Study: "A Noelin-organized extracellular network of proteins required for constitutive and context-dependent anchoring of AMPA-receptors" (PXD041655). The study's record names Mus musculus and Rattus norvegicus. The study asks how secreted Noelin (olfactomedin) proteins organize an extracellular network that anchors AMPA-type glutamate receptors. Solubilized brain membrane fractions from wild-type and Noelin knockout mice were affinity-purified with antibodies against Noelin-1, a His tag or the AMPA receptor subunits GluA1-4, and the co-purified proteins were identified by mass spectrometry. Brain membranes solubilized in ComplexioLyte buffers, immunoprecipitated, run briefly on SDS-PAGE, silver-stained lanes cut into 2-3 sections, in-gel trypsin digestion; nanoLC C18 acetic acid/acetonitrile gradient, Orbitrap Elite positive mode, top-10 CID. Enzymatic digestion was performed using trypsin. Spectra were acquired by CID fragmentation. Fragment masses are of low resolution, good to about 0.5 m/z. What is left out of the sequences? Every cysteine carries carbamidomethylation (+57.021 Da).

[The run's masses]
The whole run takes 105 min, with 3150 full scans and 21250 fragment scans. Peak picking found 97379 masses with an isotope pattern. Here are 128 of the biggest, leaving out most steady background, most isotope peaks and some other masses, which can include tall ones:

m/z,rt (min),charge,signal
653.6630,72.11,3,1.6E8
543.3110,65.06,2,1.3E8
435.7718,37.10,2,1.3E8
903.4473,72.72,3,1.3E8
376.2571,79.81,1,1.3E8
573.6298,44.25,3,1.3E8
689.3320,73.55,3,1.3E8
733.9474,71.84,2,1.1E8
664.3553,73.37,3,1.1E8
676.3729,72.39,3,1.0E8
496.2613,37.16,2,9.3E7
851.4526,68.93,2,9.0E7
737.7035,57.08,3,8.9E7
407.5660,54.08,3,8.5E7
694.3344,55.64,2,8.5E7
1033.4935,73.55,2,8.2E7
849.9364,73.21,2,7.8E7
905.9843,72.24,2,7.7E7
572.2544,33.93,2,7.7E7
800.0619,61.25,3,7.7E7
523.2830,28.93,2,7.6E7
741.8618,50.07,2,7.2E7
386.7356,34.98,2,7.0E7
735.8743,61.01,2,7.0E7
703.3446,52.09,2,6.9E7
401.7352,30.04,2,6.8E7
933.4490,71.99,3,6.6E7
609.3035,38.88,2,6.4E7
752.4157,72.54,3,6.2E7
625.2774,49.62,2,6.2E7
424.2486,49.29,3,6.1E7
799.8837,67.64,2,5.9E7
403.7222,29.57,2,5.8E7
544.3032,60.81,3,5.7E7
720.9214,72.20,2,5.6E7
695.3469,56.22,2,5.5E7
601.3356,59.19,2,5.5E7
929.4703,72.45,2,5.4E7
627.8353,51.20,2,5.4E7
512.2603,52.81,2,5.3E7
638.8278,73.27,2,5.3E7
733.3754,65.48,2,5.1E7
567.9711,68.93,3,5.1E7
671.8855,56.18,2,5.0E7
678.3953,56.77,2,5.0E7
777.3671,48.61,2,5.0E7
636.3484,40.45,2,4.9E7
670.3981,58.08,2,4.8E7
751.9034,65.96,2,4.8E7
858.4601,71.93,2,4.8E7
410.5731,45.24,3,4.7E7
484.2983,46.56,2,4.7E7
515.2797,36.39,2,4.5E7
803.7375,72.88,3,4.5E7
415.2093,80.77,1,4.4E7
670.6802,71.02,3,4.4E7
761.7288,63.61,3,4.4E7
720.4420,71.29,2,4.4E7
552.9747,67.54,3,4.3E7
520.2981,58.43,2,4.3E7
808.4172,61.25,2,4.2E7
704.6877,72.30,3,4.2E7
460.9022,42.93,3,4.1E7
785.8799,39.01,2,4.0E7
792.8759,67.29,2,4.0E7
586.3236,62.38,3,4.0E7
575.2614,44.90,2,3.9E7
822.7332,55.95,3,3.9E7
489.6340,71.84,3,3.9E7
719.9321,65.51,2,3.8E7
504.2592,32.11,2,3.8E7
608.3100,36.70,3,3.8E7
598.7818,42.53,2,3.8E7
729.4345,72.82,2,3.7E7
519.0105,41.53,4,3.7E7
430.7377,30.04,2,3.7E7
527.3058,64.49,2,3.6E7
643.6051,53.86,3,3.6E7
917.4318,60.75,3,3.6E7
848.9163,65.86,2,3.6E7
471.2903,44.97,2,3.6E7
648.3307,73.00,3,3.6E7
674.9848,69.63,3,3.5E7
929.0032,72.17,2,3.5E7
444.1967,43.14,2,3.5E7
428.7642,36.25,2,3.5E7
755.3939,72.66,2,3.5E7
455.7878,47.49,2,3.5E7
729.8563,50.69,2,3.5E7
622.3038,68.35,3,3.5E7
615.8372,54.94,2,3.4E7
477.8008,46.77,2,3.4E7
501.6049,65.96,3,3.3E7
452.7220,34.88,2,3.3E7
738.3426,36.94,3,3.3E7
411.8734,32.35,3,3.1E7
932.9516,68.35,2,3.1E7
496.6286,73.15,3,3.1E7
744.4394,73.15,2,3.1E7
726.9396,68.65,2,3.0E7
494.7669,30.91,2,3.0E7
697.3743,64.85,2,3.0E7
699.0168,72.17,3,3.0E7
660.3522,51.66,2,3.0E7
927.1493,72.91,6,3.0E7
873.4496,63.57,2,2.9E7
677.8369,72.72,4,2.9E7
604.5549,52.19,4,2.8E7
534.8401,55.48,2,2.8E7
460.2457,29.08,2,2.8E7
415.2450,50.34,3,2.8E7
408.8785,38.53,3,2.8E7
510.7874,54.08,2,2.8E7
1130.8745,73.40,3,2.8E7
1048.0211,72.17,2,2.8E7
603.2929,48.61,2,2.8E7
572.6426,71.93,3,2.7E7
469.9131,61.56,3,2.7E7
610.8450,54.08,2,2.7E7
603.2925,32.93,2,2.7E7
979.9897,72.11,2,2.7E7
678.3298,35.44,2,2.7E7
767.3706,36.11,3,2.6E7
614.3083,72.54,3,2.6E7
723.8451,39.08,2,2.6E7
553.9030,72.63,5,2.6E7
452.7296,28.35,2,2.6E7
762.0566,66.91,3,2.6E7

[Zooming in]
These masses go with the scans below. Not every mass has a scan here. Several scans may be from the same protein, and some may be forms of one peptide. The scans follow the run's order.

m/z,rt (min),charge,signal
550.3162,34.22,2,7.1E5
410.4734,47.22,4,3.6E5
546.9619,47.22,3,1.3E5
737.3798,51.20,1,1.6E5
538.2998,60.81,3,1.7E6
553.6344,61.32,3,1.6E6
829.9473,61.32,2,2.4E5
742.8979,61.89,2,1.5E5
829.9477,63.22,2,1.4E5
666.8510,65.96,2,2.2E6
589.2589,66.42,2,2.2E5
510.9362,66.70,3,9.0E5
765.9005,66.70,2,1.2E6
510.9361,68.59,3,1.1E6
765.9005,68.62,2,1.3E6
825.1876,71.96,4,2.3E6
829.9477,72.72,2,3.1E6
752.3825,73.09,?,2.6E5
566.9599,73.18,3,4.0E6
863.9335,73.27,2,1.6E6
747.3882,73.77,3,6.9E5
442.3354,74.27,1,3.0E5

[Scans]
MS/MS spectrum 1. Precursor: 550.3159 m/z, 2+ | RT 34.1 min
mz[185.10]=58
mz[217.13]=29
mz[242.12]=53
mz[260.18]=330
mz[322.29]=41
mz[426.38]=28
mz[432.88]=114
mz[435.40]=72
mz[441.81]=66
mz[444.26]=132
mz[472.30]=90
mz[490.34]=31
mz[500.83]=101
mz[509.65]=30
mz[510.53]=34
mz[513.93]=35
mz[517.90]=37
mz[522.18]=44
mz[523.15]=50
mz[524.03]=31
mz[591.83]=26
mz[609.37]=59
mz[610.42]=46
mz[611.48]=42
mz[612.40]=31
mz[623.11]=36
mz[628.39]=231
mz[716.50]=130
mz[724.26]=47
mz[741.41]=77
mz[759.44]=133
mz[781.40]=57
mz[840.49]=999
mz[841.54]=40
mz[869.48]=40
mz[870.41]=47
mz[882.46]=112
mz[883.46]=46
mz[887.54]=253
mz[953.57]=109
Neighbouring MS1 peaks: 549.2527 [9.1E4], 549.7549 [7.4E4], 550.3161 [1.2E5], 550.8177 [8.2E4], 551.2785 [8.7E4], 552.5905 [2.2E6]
Proposed peptide: VIQMRPDLK
ID confidence: near certain
Source protein: Glutamate receptor 2 (Gria2, P23819)
Identified fragments: a2 = 185.10 | y2-H2O = 242.12 | y2 = 260.18 | y7++ or a4 = 444.26 | y4 or b4 = 472.30 | y8++ = 500.83 | y5 or b5 = 628.39 | y6-H2O = 741.41 | y6 = 759.44 | b7 = 840.49 | b7 isotope = 841.54 | y7-H2O = 869.48 | y7-NH3 = 870.41 | y7 = 887.54 | b8 = 953.57

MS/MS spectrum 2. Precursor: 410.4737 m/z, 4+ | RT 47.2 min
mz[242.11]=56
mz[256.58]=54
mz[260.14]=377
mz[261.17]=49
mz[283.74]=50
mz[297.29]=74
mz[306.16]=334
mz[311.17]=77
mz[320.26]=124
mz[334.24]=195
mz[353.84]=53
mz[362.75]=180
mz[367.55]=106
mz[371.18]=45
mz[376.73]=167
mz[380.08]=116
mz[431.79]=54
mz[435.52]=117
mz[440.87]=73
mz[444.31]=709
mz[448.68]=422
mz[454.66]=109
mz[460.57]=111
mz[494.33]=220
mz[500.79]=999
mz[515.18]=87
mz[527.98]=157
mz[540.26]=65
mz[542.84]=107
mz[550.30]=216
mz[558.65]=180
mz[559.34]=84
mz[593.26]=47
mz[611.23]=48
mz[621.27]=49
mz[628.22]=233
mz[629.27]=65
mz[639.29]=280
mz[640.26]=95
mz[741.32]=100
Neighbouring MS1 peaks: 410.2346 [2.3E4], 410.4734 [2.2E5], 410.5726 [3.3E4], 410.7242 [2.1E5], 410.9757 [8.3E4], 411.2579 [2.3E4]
Proposed peptide: GTHPFVIQMRPDLK
ID confidence: near certain
Source protein: Glutamate receptor 2 (Gria2, P23819)
Identified fragments: y2-H2O = 242.11 | y2 = 260.14 | b6++ = 320.26 | y9+++ or b7-H2O++ = 367.55 | b7++ = 376.73 | b8-H2O++ = 431.79 | b8++ = 440.87 | y7++ = 444.31 | y11+++ = 448.68 | y8++ = 500.79 | b5 = 540.26 | y9++ = 550.30 | b6-H2O = 621.27 | y5 = 628.22 | y5 isotope = 629.27 | b6 = 639.29 | b6 isotope = 640.26 | y6-H2O or y12++ = 741.32

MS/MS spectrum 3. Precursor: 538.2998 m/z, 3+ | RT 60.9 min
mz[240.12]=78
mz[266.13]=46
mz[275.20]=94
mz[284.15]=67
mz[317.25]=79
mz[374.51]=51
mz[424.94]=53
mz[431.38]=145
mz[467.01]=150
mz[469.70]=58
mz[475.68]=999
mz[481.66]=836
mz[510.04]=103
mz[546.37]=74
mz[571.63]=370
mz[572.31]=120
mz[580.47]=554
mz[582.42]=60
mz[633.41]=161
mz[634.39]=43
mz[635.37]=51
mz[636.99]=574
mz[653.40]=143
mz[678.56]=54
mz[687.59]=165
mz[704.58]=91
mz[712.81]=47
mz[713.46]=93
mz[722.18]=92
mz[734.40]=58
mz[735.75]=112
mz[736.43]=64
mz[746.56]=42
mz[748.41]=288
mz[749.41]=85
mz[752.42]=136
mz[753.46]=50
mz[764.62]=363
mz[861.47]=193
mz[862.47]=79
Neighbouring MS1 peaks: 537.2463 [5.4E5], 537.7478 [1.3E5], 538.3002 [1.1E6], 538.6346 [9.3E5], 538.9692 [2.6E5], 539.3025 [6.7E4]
Proposed peptide: GLS[-18.0106]TLQAVLDSAAEKK
ID confidence: toss-up
Next best: GLST[-18.0106]LQAVLDSAAEKK, long shot
Source protein: Glutamate receptor 2 (Gria2, P23819)
Identified fragments, taking the likeliest candidate: b3 = 240.12 | y2 = 275.20 | y6++ = 317.25 | y8++ = 431.38 | y14+++ or b10-H2O++ = 481.66 | y5 = 546.37 | y11++ = 580.47 | b6 = 582.42 | y6 = 633.41 | y6 isotope = 634.39 | b7-H2O = 635.37 | y12++ = 636.99 | b7 = 653.40 | y13-H2O++ = 678.56 | y13++ = 687.59 | y14++ = 722.18 | y7 = 748.41 | y7 isotope = 749.41 | b8 = 752.42 | b8 isotope = 753.46 | y8 = 861.47 | y8 isotope = 862.47

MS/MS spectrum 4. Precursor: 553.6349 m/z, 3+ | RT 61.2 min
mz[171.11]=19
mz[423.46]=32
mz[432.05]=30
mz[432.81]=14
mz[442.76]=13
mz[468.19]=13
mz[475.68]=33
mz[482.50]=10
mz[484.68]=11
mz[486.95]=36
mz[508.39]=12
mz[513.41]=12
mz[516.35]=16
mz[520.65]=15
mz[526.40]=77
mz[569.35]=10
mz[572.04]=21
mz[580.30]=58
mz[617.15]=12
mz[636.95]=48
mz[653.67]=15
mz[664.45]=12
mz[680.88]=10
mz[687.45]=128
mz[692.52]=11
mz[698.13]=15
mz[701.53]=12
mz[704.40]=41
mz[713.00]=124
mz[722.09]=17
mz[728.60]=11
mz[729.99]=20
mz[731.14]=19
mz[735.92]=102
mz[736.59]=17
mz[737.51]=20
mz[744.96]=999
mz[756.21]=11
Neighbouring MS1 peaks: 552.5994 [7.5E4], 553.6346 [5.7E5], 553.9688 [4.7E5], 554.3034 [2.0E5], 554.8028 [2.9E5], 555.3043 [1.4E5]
Proposed peptide: GLS[+27.9949]TLQAVLDSAAEKK
ID confidence: long shot
Next best: GLST[+27.9949]LQAVLDSAAEKK, long shot
Source protein: Glutamate receptor 2 (Gria2, P23819), if the peptide is right
Identified fragments, taking the likeliest candidate: y11++ = 580.30 | y12++ = 636.95 | y13++ = 687.45 | y14-H2O++ = 735.92 | y14++ = 744.96

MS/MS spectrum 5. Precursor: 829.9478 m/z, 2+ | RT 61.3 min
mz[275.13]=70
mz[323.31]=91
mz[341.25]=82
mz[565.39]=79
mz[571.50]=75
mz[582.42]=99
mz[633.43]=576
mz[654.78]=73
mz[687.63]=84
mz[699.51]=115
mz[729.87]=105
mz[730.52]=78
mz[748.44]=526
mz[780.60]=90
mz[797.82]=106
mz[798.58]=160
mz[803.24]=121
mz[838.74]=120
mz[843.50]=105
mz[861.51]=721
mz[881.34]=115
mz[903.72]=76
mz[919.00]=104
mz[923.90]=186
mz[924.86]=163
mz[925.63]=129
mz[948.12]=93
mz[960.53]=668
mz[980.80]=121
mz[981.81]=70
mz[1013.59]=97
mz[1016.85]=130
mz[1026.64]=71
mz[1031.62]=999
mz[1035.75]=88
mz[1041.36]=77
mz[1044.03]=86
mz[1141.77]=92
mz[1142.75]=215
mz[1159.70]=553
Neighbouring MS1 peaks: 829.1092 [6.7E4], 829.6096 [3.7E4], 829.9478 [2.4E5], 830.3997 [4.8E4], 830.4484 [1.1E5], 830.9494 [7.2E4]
Proposed peptide: [+27.9949]-GLSTLQAVLDSAAEKK
ID confidence: toss-up
Next best: GLS[+27.9949]TLQAVLDSAAEKK, toss-up; GLST[+27.9949]LQAVLDSAAEKK, long shot
Source protein: Glutamate receptor 2 (Gria2, P23819)
Identified fragments, taking the likeliest candidate: y2 = 275.13 | y11-H2O++ = 571.50 | y6 = 633.43 | y13++ = 687.63 | b7 = 699.51 | y7-H2O = 730.52 | y7 = 748.44 | b8 = 798.58 | y8-H2O = 843.50 | y8 = 861.51 | y9 = 960.53 | y10-H2O = 1013.59 | b10 = 1026.64 | y10 = 1031.62 | y11-H2O = 1141.77 | y11-NH3 = 1142.75 | y11 = 1159.70

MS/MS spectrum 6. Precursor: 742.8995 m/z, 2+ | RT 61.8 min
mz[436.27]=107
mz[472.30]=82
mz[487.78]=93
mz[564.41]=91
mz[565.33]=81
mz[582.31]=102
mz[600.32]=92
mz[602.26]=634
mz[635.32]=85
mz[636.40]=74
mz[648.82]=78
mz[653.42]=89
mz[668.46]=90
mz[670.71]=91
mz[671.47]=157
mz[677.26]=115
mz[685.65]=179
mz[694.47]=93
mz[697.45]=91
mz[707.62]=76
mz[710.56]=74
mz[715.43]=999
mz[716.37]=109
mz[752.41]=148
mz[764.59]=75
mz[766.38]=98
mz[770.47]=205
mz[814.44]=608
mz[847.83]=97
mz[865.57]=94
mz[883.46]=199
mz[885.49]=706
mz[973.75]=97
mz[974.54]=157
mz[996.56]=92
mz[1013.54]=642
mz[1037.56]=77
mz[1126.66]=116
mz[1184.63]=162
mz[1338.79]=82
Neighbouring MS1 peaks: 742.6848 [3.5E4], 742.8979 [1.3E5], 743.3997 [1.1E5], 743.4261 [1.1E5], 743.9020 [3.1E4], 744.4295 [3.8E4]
Proposed peptide: GLSTLQAVLD[-18.0106]SAAEK
ID confidence: long shot
Next best: GLSTLQAVLDS[-18.0106]AAEK, long shot; GLSTLQAVLDSAAE[-18.0106]K, long shot
Source protein: Glutamate receptor 2 (Gria2, P23819)
Identified fragments, taking the likeliest candidate: b5 = 472.30 | b6-H2O = 582.31 | b6 = 600.32 | y6 = 602.26 | y13-H2O++ = 648.82 | b7-H2O = 653.42 | b7 = 671.47 | y7-H2O = 697.45 | y7 = 715.43 | y7 isotope = 716.37 | b8-H2O = 752.41 | b8 = 770.47 | y8 = 814.44 | b9-H2O = 865.57 | b9 = 883.46 | y9 = 885.49 | y10-NH3 = 996.56 | y10 = 1013.54 | y11 = 1126.66 | b14 = 1338.79

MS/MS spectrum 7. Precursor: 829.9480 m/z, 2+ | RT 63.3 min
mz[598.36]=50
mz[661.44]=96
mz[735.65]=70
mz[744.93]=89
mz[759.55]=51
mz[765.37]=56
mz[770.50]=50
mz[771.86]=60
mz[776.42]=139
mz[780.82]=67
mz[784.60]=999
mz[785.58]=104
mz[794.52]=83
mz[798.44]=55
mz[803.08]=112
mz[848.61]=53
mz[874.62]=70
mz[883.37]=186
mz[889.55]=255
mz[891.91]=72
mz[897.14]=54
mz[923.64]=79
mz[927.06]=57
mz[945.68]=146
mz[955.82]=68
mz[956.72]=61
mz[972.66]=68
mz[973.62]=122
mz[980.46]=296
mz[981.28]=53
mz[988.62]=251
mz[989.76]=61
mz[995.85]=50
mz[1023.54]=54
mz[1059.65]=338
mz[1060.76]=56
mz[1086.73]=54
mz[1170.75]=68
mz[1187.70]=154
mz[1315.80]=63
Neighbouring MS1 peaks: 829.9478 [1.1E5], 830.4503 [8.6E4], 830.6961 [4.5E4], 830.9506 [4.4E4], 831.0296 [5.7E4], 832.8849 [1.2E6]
Proposed peptide: GLSTLQAVLDS[+27.9949]AAEKK
ID confidence: long shot
Next best: GLSTLQAVLDSAAEK[+27.9949]K, long shot
Source protein: Glutamate receptor 2 (Gria2, P23819), if the peptide is right
Identified fragments, taking the likeliest candidate: y6 = 661.44 | y14++ = 744.93 | b8 = 770.50 | y7 = 776.42 | y8 = 889.55 | b10-H2O = 980.46 | b10-H2O isotope = 981.28 | y9 = 988.62 | y9 isotope = 989.76 | y10 = 1059.65 | y10 isotope = 1060.76 | y11-NH3 = 1170.75 | y11 = 1187.70

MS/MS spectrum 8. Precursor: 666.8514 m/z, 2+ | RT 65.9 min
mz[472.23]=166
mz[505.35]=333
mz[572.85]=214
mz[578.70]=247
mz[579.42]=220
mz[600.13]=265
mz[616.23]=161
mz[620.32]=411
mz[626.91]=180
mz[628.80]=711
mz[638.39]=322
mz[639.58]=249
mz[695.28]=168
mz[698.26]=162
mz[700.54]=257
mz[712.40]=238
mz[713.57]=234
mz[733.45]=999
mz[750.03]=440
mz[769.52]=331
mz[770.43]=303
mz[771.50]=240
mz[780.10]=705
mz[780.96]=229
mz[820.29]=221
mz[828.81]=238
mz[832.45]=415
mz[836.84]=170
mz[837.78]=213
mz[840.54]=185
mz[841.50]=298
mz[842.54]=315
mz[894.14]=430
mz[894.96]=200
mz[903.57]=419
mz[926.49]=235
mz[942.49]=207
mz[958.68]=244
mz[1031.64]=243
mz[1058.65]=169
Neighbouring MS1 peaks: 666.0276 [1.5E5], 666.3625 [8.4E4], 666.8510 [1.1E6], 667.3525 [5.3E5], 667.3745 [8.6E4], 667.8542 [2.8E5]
Proposed peptide: STLQAVLDSAAEK
ID confidence: near certain
Source protein: Glutamate receptor 2 (Gria2, P23819)
Identified fragments: y5 = 505.35 | y11++ = 572.85 | y6 = 620.32 | y7 = 733.45 | y8 = 832.45 | y9 = 903.57 | y10 = 1031.64

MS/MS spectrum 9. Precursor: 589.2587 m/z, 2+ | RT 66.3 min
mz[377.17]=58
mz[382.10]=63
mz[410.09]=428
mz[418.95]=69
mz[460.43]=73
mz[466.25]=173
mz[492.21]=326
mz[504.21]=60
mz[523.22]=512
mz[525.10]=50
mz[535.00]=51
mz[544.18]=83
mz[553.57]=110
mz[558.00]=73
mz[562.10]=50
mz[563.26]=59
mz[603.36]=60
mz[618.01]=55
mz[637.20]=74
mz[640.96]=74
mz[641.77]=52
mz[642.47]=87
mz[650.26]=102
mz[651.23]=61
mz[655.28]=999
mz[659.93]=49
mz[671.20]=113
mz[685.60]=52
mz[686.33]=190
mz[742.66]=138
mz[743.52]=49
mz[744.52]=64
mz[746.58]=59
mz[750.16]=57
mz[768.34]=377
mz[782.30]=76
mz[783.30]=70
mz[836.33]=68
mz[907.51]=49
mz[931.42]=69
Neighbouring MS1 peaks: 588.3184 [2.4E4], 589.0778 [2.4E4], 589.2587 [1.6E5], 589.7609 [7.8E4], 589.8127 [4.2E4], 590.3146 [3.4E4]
Proposed peptide: [+27.9949]-FAYLYDSDR
ID confidence: very likely
Source protein: Glutamate receptor 2 (Gria2, P23819)
Identified fragments: y3 = 377.17 | a3 = 382.10 | b3 = 410.09 | y7++ = 466.25 | y4 = 492.21 | b4 = 523.22 | y5-H2O = 637.20 | y5 = 655.28 | b5 = 686.33 | y6 = 768.34 | y7 = 931.42

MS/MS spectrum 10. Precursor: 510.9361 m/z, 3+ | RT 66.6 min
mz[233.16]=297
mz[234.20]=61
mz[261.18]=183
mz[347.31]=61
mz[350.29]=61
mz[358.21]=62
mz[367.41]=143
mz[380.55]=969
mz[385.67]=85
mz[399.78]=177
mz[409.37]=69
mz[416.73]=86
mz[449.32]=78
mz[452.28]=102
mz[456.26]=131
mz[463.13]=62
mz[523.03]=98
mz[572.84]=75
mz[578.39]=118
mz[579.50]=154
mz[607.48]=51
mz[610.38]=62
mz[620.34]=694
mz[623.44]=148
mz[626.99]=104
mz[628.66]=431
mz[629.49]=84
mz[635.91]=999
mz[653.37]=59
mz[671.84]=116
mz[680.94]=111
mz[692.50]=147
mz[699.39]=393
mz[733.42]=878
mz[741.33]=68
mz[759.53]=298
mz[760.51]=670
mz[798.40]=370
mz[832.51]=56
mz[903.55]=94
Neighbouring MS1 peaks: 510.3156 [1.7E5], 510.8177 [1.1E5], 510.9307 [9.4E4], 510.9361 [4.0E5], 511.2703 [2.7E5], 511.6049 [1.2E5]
Against scan 8, the neutral mass is about 198.10 Da heavier. Recurring here: scan 8's y6, y7, y8, y9 and y11++.
Proposed peptide: GLS[+27.9949]TLQAVLDSAAEK
ID confidence: toss-up
Next best: [+27.9949]-GLSTLQAVLDSAAEK, long shot; GLST[+27.9949]LQAVLDSAAEK, long shot
Source protein: Glutamate receptor 2 (Gria2, P23819)
Identified fragments, taking the likeliest candidate: y3 = 347.31 | b7++ = 350.29 | y7-H2O++ = 358.21 | y7++ = 367.41 | b8++ = 399.78 | y8++ = 416.73 | y9++ = 452.28 | b9++ = 456.26 | y11++ = 572.84 | b6-H2O = 610.38 | y6 = 620.34 | y12++ = 623.44 | b13++ = 628.66 | y13-H2O++ = 671.84 | y13++ = 680.94 | b7 = 699.39 | y7 = 733.42 | b8 = 798.40 | y8 = 832.51 | y9 = 903.55

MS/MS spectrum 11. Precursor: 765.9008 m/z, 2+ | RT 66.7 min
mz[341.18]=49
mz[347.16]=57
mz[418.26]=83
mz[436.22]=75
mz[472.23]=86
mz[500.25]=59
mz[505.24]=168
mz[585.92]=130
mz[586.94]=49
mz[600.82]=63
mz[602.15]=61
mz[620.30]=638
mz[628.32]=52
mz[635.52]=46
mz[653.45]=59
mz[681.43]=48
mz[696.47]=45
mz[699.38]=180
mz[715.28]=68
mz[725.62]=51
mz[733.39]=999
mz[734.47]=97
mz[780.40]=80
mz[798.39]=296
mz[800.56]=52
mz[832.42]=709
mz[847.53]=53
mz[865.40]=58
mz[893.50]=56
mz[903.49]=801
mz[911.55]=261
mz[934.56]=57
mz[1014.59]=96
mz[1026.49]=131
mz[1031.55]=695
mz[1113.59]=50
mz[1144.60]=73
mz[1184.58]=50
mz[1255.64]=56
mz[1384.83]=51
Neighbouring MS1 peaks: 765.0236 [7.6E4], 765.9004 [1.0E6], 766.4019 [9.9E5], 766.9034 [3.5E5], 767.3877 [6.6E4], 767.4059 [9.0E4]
Proposed peptide: [+27.9949]-GLSTLQAVLDSAAEK
ID confidence: toss-up
Next best: GLS[+27.9949]TLQAVLDSAAEK, long shot; GLST[+27.9949]LQAVLDSAAEK, long shot
Source protein: Glutamate receptor 2 (Gria2, P23819)
Identified fragments, taking the likeliest candidate: y3 = 347.16 | y4 = 418.26 | a5 = 472.23 | b5 = 500.25 | y5 = 505.24 | y6 = 620.30 | b6 = 628.32 | b7-H2O = 681.43 | b7 = 699.38 | y7-H2O = 715.28 | y7 = 733.39 | y7 isotope = 734.47 | b8-H2O = 780.40 | b8 = 798.39 | y8 = 832.42 | b9-H2O = 893.50 | y9 = 903.49 | b9 = 911.55 | y10-NH3 = 1014.59 | b10 = 1026.49 | y10 = 1031.55 | b11 = 1113.59 | y11 = 1144.60 | b12 = 1184.58 | b13 = 1255.64 | b14 = 1384.83

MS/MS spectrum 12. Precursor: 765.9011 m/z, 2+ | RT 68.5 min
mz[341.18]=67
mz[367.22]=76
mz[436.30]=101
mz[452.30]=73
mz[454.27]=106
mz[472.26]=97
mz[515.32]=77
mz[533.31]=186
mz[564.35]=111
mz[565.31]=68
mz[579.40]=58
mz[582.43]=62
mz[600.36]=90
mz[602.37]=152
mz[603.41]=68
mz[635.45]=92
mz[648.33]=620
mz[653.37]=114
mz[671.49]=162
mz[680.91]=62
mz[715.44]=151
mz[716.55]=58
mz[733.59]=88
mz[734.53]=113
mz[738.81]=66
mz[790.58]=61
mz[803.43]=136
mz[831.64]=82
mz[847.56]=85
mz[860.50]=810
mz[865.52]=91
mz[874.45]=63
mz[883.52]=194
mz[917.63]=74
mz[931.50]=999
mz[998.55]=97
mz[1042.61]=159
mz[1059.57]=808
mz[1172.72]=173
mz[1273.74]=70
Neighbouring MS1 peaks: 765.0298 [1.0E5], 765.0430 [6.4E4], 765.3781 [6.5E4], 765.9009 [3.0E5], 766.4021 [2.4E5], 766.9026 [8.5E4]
Proposed peptide: GLSTLQAVLDS[+27.9949]AAEK
ID confidence: very likely
Source protein: Glutamate receptor 2 (Gria2, P23819)
Identified fragments: b4-H2O = 341.18 | b5-H2O = 454.27 | b5 = 472.26 | y5-H2O = 515.32 | y5 = 533.31 | b6-H2O = 582.43 | b6 = 600.36 | y6 = 648.33 | b7-H2O = 653.37 | b7 = 671.49 | y13++ = 680.91 | y8 = 860.50 | b9-H2O = 865.52 | b9 = 883.52 | y9 = 931.50 | b10 = 998.55 | y10-NH3 = 1042.61 | y10 = 1059.57 | y11 = 1172.72 | y12 = 1273.74

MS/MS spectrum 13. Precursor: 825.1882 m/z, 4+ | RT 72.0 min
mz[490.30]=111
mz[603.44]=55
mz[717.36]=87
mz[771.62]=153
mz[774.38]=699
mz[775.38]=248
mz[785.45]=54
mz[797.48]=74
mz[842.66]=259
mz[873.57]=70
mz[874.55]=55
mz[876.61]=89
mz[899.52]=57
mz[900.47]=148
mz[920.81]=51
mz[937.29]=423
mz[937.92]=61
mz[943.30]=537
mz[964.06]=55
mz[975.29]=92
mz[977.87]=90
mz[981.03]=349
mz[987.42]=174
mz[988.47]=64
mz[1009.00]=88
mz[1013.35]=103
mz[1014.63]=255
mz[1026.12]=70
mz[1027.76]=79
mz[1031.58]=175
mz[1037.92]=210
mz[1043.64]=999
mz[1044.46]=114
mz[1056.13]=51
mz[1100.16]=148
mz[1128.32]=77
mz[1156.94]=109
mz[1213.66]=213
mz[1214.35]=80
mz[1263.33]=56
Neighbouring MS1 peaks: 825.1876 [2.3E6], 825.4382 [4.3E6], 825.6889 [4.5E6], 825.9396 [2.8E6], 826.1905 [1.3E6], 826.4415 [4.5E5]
Proposed peptide: GLSTLQAVLDSAAEKKWQVTAINVGNINNDK
ID confidence: near certain
Source protein: Glutamate receptor 2 (Gria2, P23819)
Identified fragments: y4 = 490.30 | y5 = 603.44 | y6 = 717.36 | y7 = 774.38 | y7 isotope = 775.38 | y8 = 873.57 | y24+++ = 876.61 | b17++ or y25+++ = 900.47 | y26+++ = 943.30 | b18++ = 964.06 | y9 = 987.42 | y9 isotope = 988.47 | b19++ or b29+++ = 1013.35 | y28+++ = 1014.63 | y29+++ = 1043.64

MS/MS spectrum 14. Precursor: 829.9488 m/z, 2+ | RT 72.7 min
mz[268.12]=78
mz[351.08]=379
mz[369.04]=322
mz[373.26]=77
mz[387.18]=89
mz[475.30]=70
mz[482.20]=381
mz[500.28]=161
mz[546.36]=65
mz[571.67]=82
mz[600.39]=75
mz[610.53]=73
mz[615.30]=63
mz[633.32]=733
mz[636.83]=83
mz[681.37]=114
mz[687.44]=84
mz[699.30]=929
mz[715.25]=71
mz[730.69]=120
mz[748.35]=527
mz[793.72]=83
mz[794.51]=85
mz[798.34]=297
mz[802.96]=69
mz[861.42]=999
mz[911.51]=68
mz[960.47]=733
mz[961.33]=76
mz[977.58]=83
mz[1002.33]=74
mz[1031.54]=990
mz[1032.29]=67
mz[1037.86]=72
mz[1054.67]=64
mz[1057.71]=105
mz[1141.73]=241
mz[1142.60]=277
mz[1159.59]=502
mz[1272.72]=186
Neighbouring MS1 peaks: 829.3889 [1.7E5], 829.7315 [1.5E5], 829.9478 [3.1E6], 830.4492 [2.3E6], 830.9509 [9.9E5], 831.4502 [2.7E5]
Proposed peptide: [+27.9949]-GLSTLQAVLDSAAEKK
ID confidence: very likely
Source protein: Glutamate receptor 2 (Gria2, P23819)
Identified fragments: b3-H2O = 268.12 | b4 = 387.18 | y4 = 475.30 | b5-H2O = 482.20 | b5 = 500.28 | y5 = 546.36 | a6 = 600.39 | y6-H2O = 615.30 | y6 = 633.32 | y12++ = 636.83 | b7-H2O = 681.37 | y13++ = 687.44 | b7 = 699.30 | y14++ = 730.69 | y7 = 748.35 | b8 = 798.34 | y8 = 861.42 | b9 = 911.51 | y9 = 960.47 | y9 isotope = 961.33 | y10 = 1031.54 | y11-NH3 = 1142.60 | y11 = 1159.59 | y12 = 1272.72

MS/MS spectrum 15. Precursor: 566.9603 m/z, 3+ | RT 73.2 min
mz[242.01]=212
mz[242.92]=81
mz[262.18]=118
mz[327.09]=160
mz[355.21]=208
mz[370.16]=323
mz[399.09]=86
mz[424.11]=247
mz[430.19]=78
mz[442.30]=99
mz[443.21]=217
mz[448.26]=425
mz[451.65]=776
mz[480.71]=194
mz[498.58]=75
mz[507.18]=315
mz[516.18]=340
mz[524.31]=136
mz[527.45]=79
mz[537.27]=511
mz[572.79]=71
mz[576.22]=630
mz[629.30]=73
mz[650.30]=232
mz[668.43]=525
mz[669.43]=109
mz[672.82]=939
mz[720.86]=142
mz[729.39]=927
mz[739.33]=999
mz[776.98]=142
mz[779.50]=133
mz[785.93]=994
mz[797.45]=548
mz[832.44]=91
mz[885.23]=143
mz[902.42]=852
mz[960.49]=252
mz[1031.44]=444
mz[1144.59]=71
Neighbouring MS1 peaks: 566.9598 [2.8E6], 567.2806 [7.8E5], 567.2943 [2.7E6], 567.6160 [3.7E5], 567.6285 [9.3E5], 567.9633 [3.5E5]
Proposed peptide: GALLSLIEYYQWDK
ID confidence: near certain
Source protein: Glutamate receptor 2 (Gria2, P23819)
Identified fragments: b3 = 242.01 | y2 = 262.18 | b4 = 355.21 | y5++ = 370.16 | b8++ = 399.09 | y3-H2O = 430.19 | b5 = 442.30 | y3 = 448.26 | y6++ = 451.65 | b9++ = 480.71 | y7++ = 516.18 | a6 = 527.45 | y8++ = 572.79 | y4 = 576.22 | y9++ = 629.30 | b7 = 668.43 | b7 isotope = 669.43 | y10++ = 672.82 | y11-NH3++ or y11-H2O++ = 720.86 | y11++ = 729.39 | y5 = 739.33 | b13++ or y12-H2O++ = 776.98 | b8-H2O = 779.50 | y12++ = 785.93 | b8 = 797.45 | y6 = 902.42 | b9 = 960.49 | y7 = 1031.44 | y8 = 1144.59

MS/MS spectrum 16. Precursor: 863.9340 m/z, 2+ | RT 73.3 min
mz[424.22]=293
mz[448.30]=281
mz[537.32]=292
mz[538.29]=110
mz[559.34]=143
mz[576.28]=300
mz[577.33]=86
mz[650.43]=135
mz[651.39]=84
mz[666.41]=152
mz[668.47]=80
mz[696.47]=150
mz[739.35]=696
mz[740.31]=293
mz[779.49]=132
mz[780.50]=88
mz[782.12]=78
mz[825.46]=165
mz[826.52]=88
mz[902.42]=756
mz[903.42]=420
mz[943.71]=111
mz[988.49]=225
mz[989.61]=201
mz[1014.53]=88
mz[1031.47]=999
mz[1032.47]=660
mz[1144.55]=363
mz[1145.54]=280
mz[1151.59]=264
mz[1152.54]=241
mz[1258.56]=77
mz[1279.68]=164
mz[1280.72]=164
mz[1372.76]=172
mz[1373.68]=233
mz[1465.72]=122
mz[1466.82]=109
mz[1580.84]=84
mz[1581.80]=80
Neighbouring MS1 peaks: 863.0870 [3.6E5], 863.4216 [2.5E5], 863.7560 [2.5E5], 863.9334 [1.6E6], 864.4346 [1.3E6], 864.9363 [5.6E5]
Against scan 15, the neutral mass is about 27.99 Da heavier. Recurring here: that scan's y3, y4, y5, y6, y7 and y8. Shifted by that mass: scan 15's b7 to 696.47, b8 to 825.46, b9 to 988.49.
Proposed peptide: GALLS[+27.9949]LIEYYQWDK
ID confidence: likely
Next best: [+27.9949]-GALLSLIEYYQWDK, long shot
Source protein: Glutamate receptor 2 (Gria2, P23819), if the peptide is right
Identified fragments, taking the likeliest candidate: y3 = 448.30 | y4-NH3 = 559.34 | y4 = 576.28 | y4 isotope = 577.33 | a7 = 668.47 | b7 = 696.47 | y5 = 739.35 | y5 isotope = 740.31 | b8 = 825.46 | b8 isotope = 826.52 | y6 = 902.42 | y6 isotope = 903.42 | b9 = 988.49 | y7-NH3 = 1014.53 | y7 = 1031.47 | y7 isotope = 1032.47 | y8 = 1144.55 | y8 isotope = 1145.54 | b10 = 1151.59 | b10 isotope = 1152.54 | b11 = 1279.68 | b11 isotope = 1280.72 | y10 = 1372.76 | b12 = 1465.72 | b12 isotope = 1466.82 | b13 or y12-H2O = 1580.84

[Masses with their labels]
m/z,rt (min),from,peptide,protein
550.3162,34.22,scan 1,VIQMRPDLK,Gria2
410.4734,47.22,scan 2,GTHPFVIQMRPDLK,Gria2
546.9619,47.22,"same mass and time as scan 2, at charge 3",GTHPFVIQMRPDLK,Gria2
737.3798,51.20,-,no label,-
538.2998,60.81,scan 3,GLS[-18.0106]TLQAVLDSAAEKK (site uncertain),Gria2
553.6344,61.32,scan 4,GLS[+27.9949]TLQAVLDSAAEKK (only a guess),"Gria2, if the peptide is right"
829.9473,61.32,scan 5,[+27.9949]-GLSTLQAVLDSAAEKK (site uncertain),Gria2
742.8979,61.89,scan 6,GLSTLQAVLD[-18.0106]SAAEK (site uncertain),Gria2
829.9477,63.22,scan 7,GLSTLQAVLDS[+27.9949]AAEKK (only a guess),"Gria2, if the peptide is right"
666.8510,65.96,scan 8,STLQAVLDSAAEK,Gria2
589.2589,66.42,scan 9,[+27.9949]-FAYLYDSDR,Gria2
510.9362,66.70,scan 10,GLS[+27.9949]TLQAVLDSAAEK (site uncertain),Gria2
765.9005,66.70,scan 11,[+27.9949]-GLSTLQAVLDSAAEK (site uncertain),Gria2
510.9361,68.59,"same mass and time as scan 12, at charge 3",GLSTLQAVLDS[+27.9949]AAEK,Gria2
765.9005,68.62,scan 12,GLSTLQAVLDS[+27.9949]AAEK,Gria2
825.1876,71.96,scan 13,GLSTLQAVLDSAAEKKWQVTAINVGNINNDK,Gria2
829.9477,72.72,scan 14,[+27.9949]-GLSTLQAVLDSAAEKK,Gria2
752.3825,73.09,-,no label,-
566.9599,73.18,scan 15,GALLSLIEYYQWDK,Gria2
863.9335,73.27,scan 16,GALLS[+27.9949]LIEYYQWDK (uncertain),"Gria2, if the peptide is right"
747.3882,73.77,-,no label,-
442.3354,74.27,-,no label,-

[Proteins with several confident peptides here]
- Scans 1, 2, 3, 5, 6, 8, 9, 10, 11, 12, 13, 14 and 15: 8 peptides of Glutamate receptor 2 (Gria2, P23819). These scans cover residues 120-187 of its 883 residues. Scans 4, 7 and 16 may belong here too.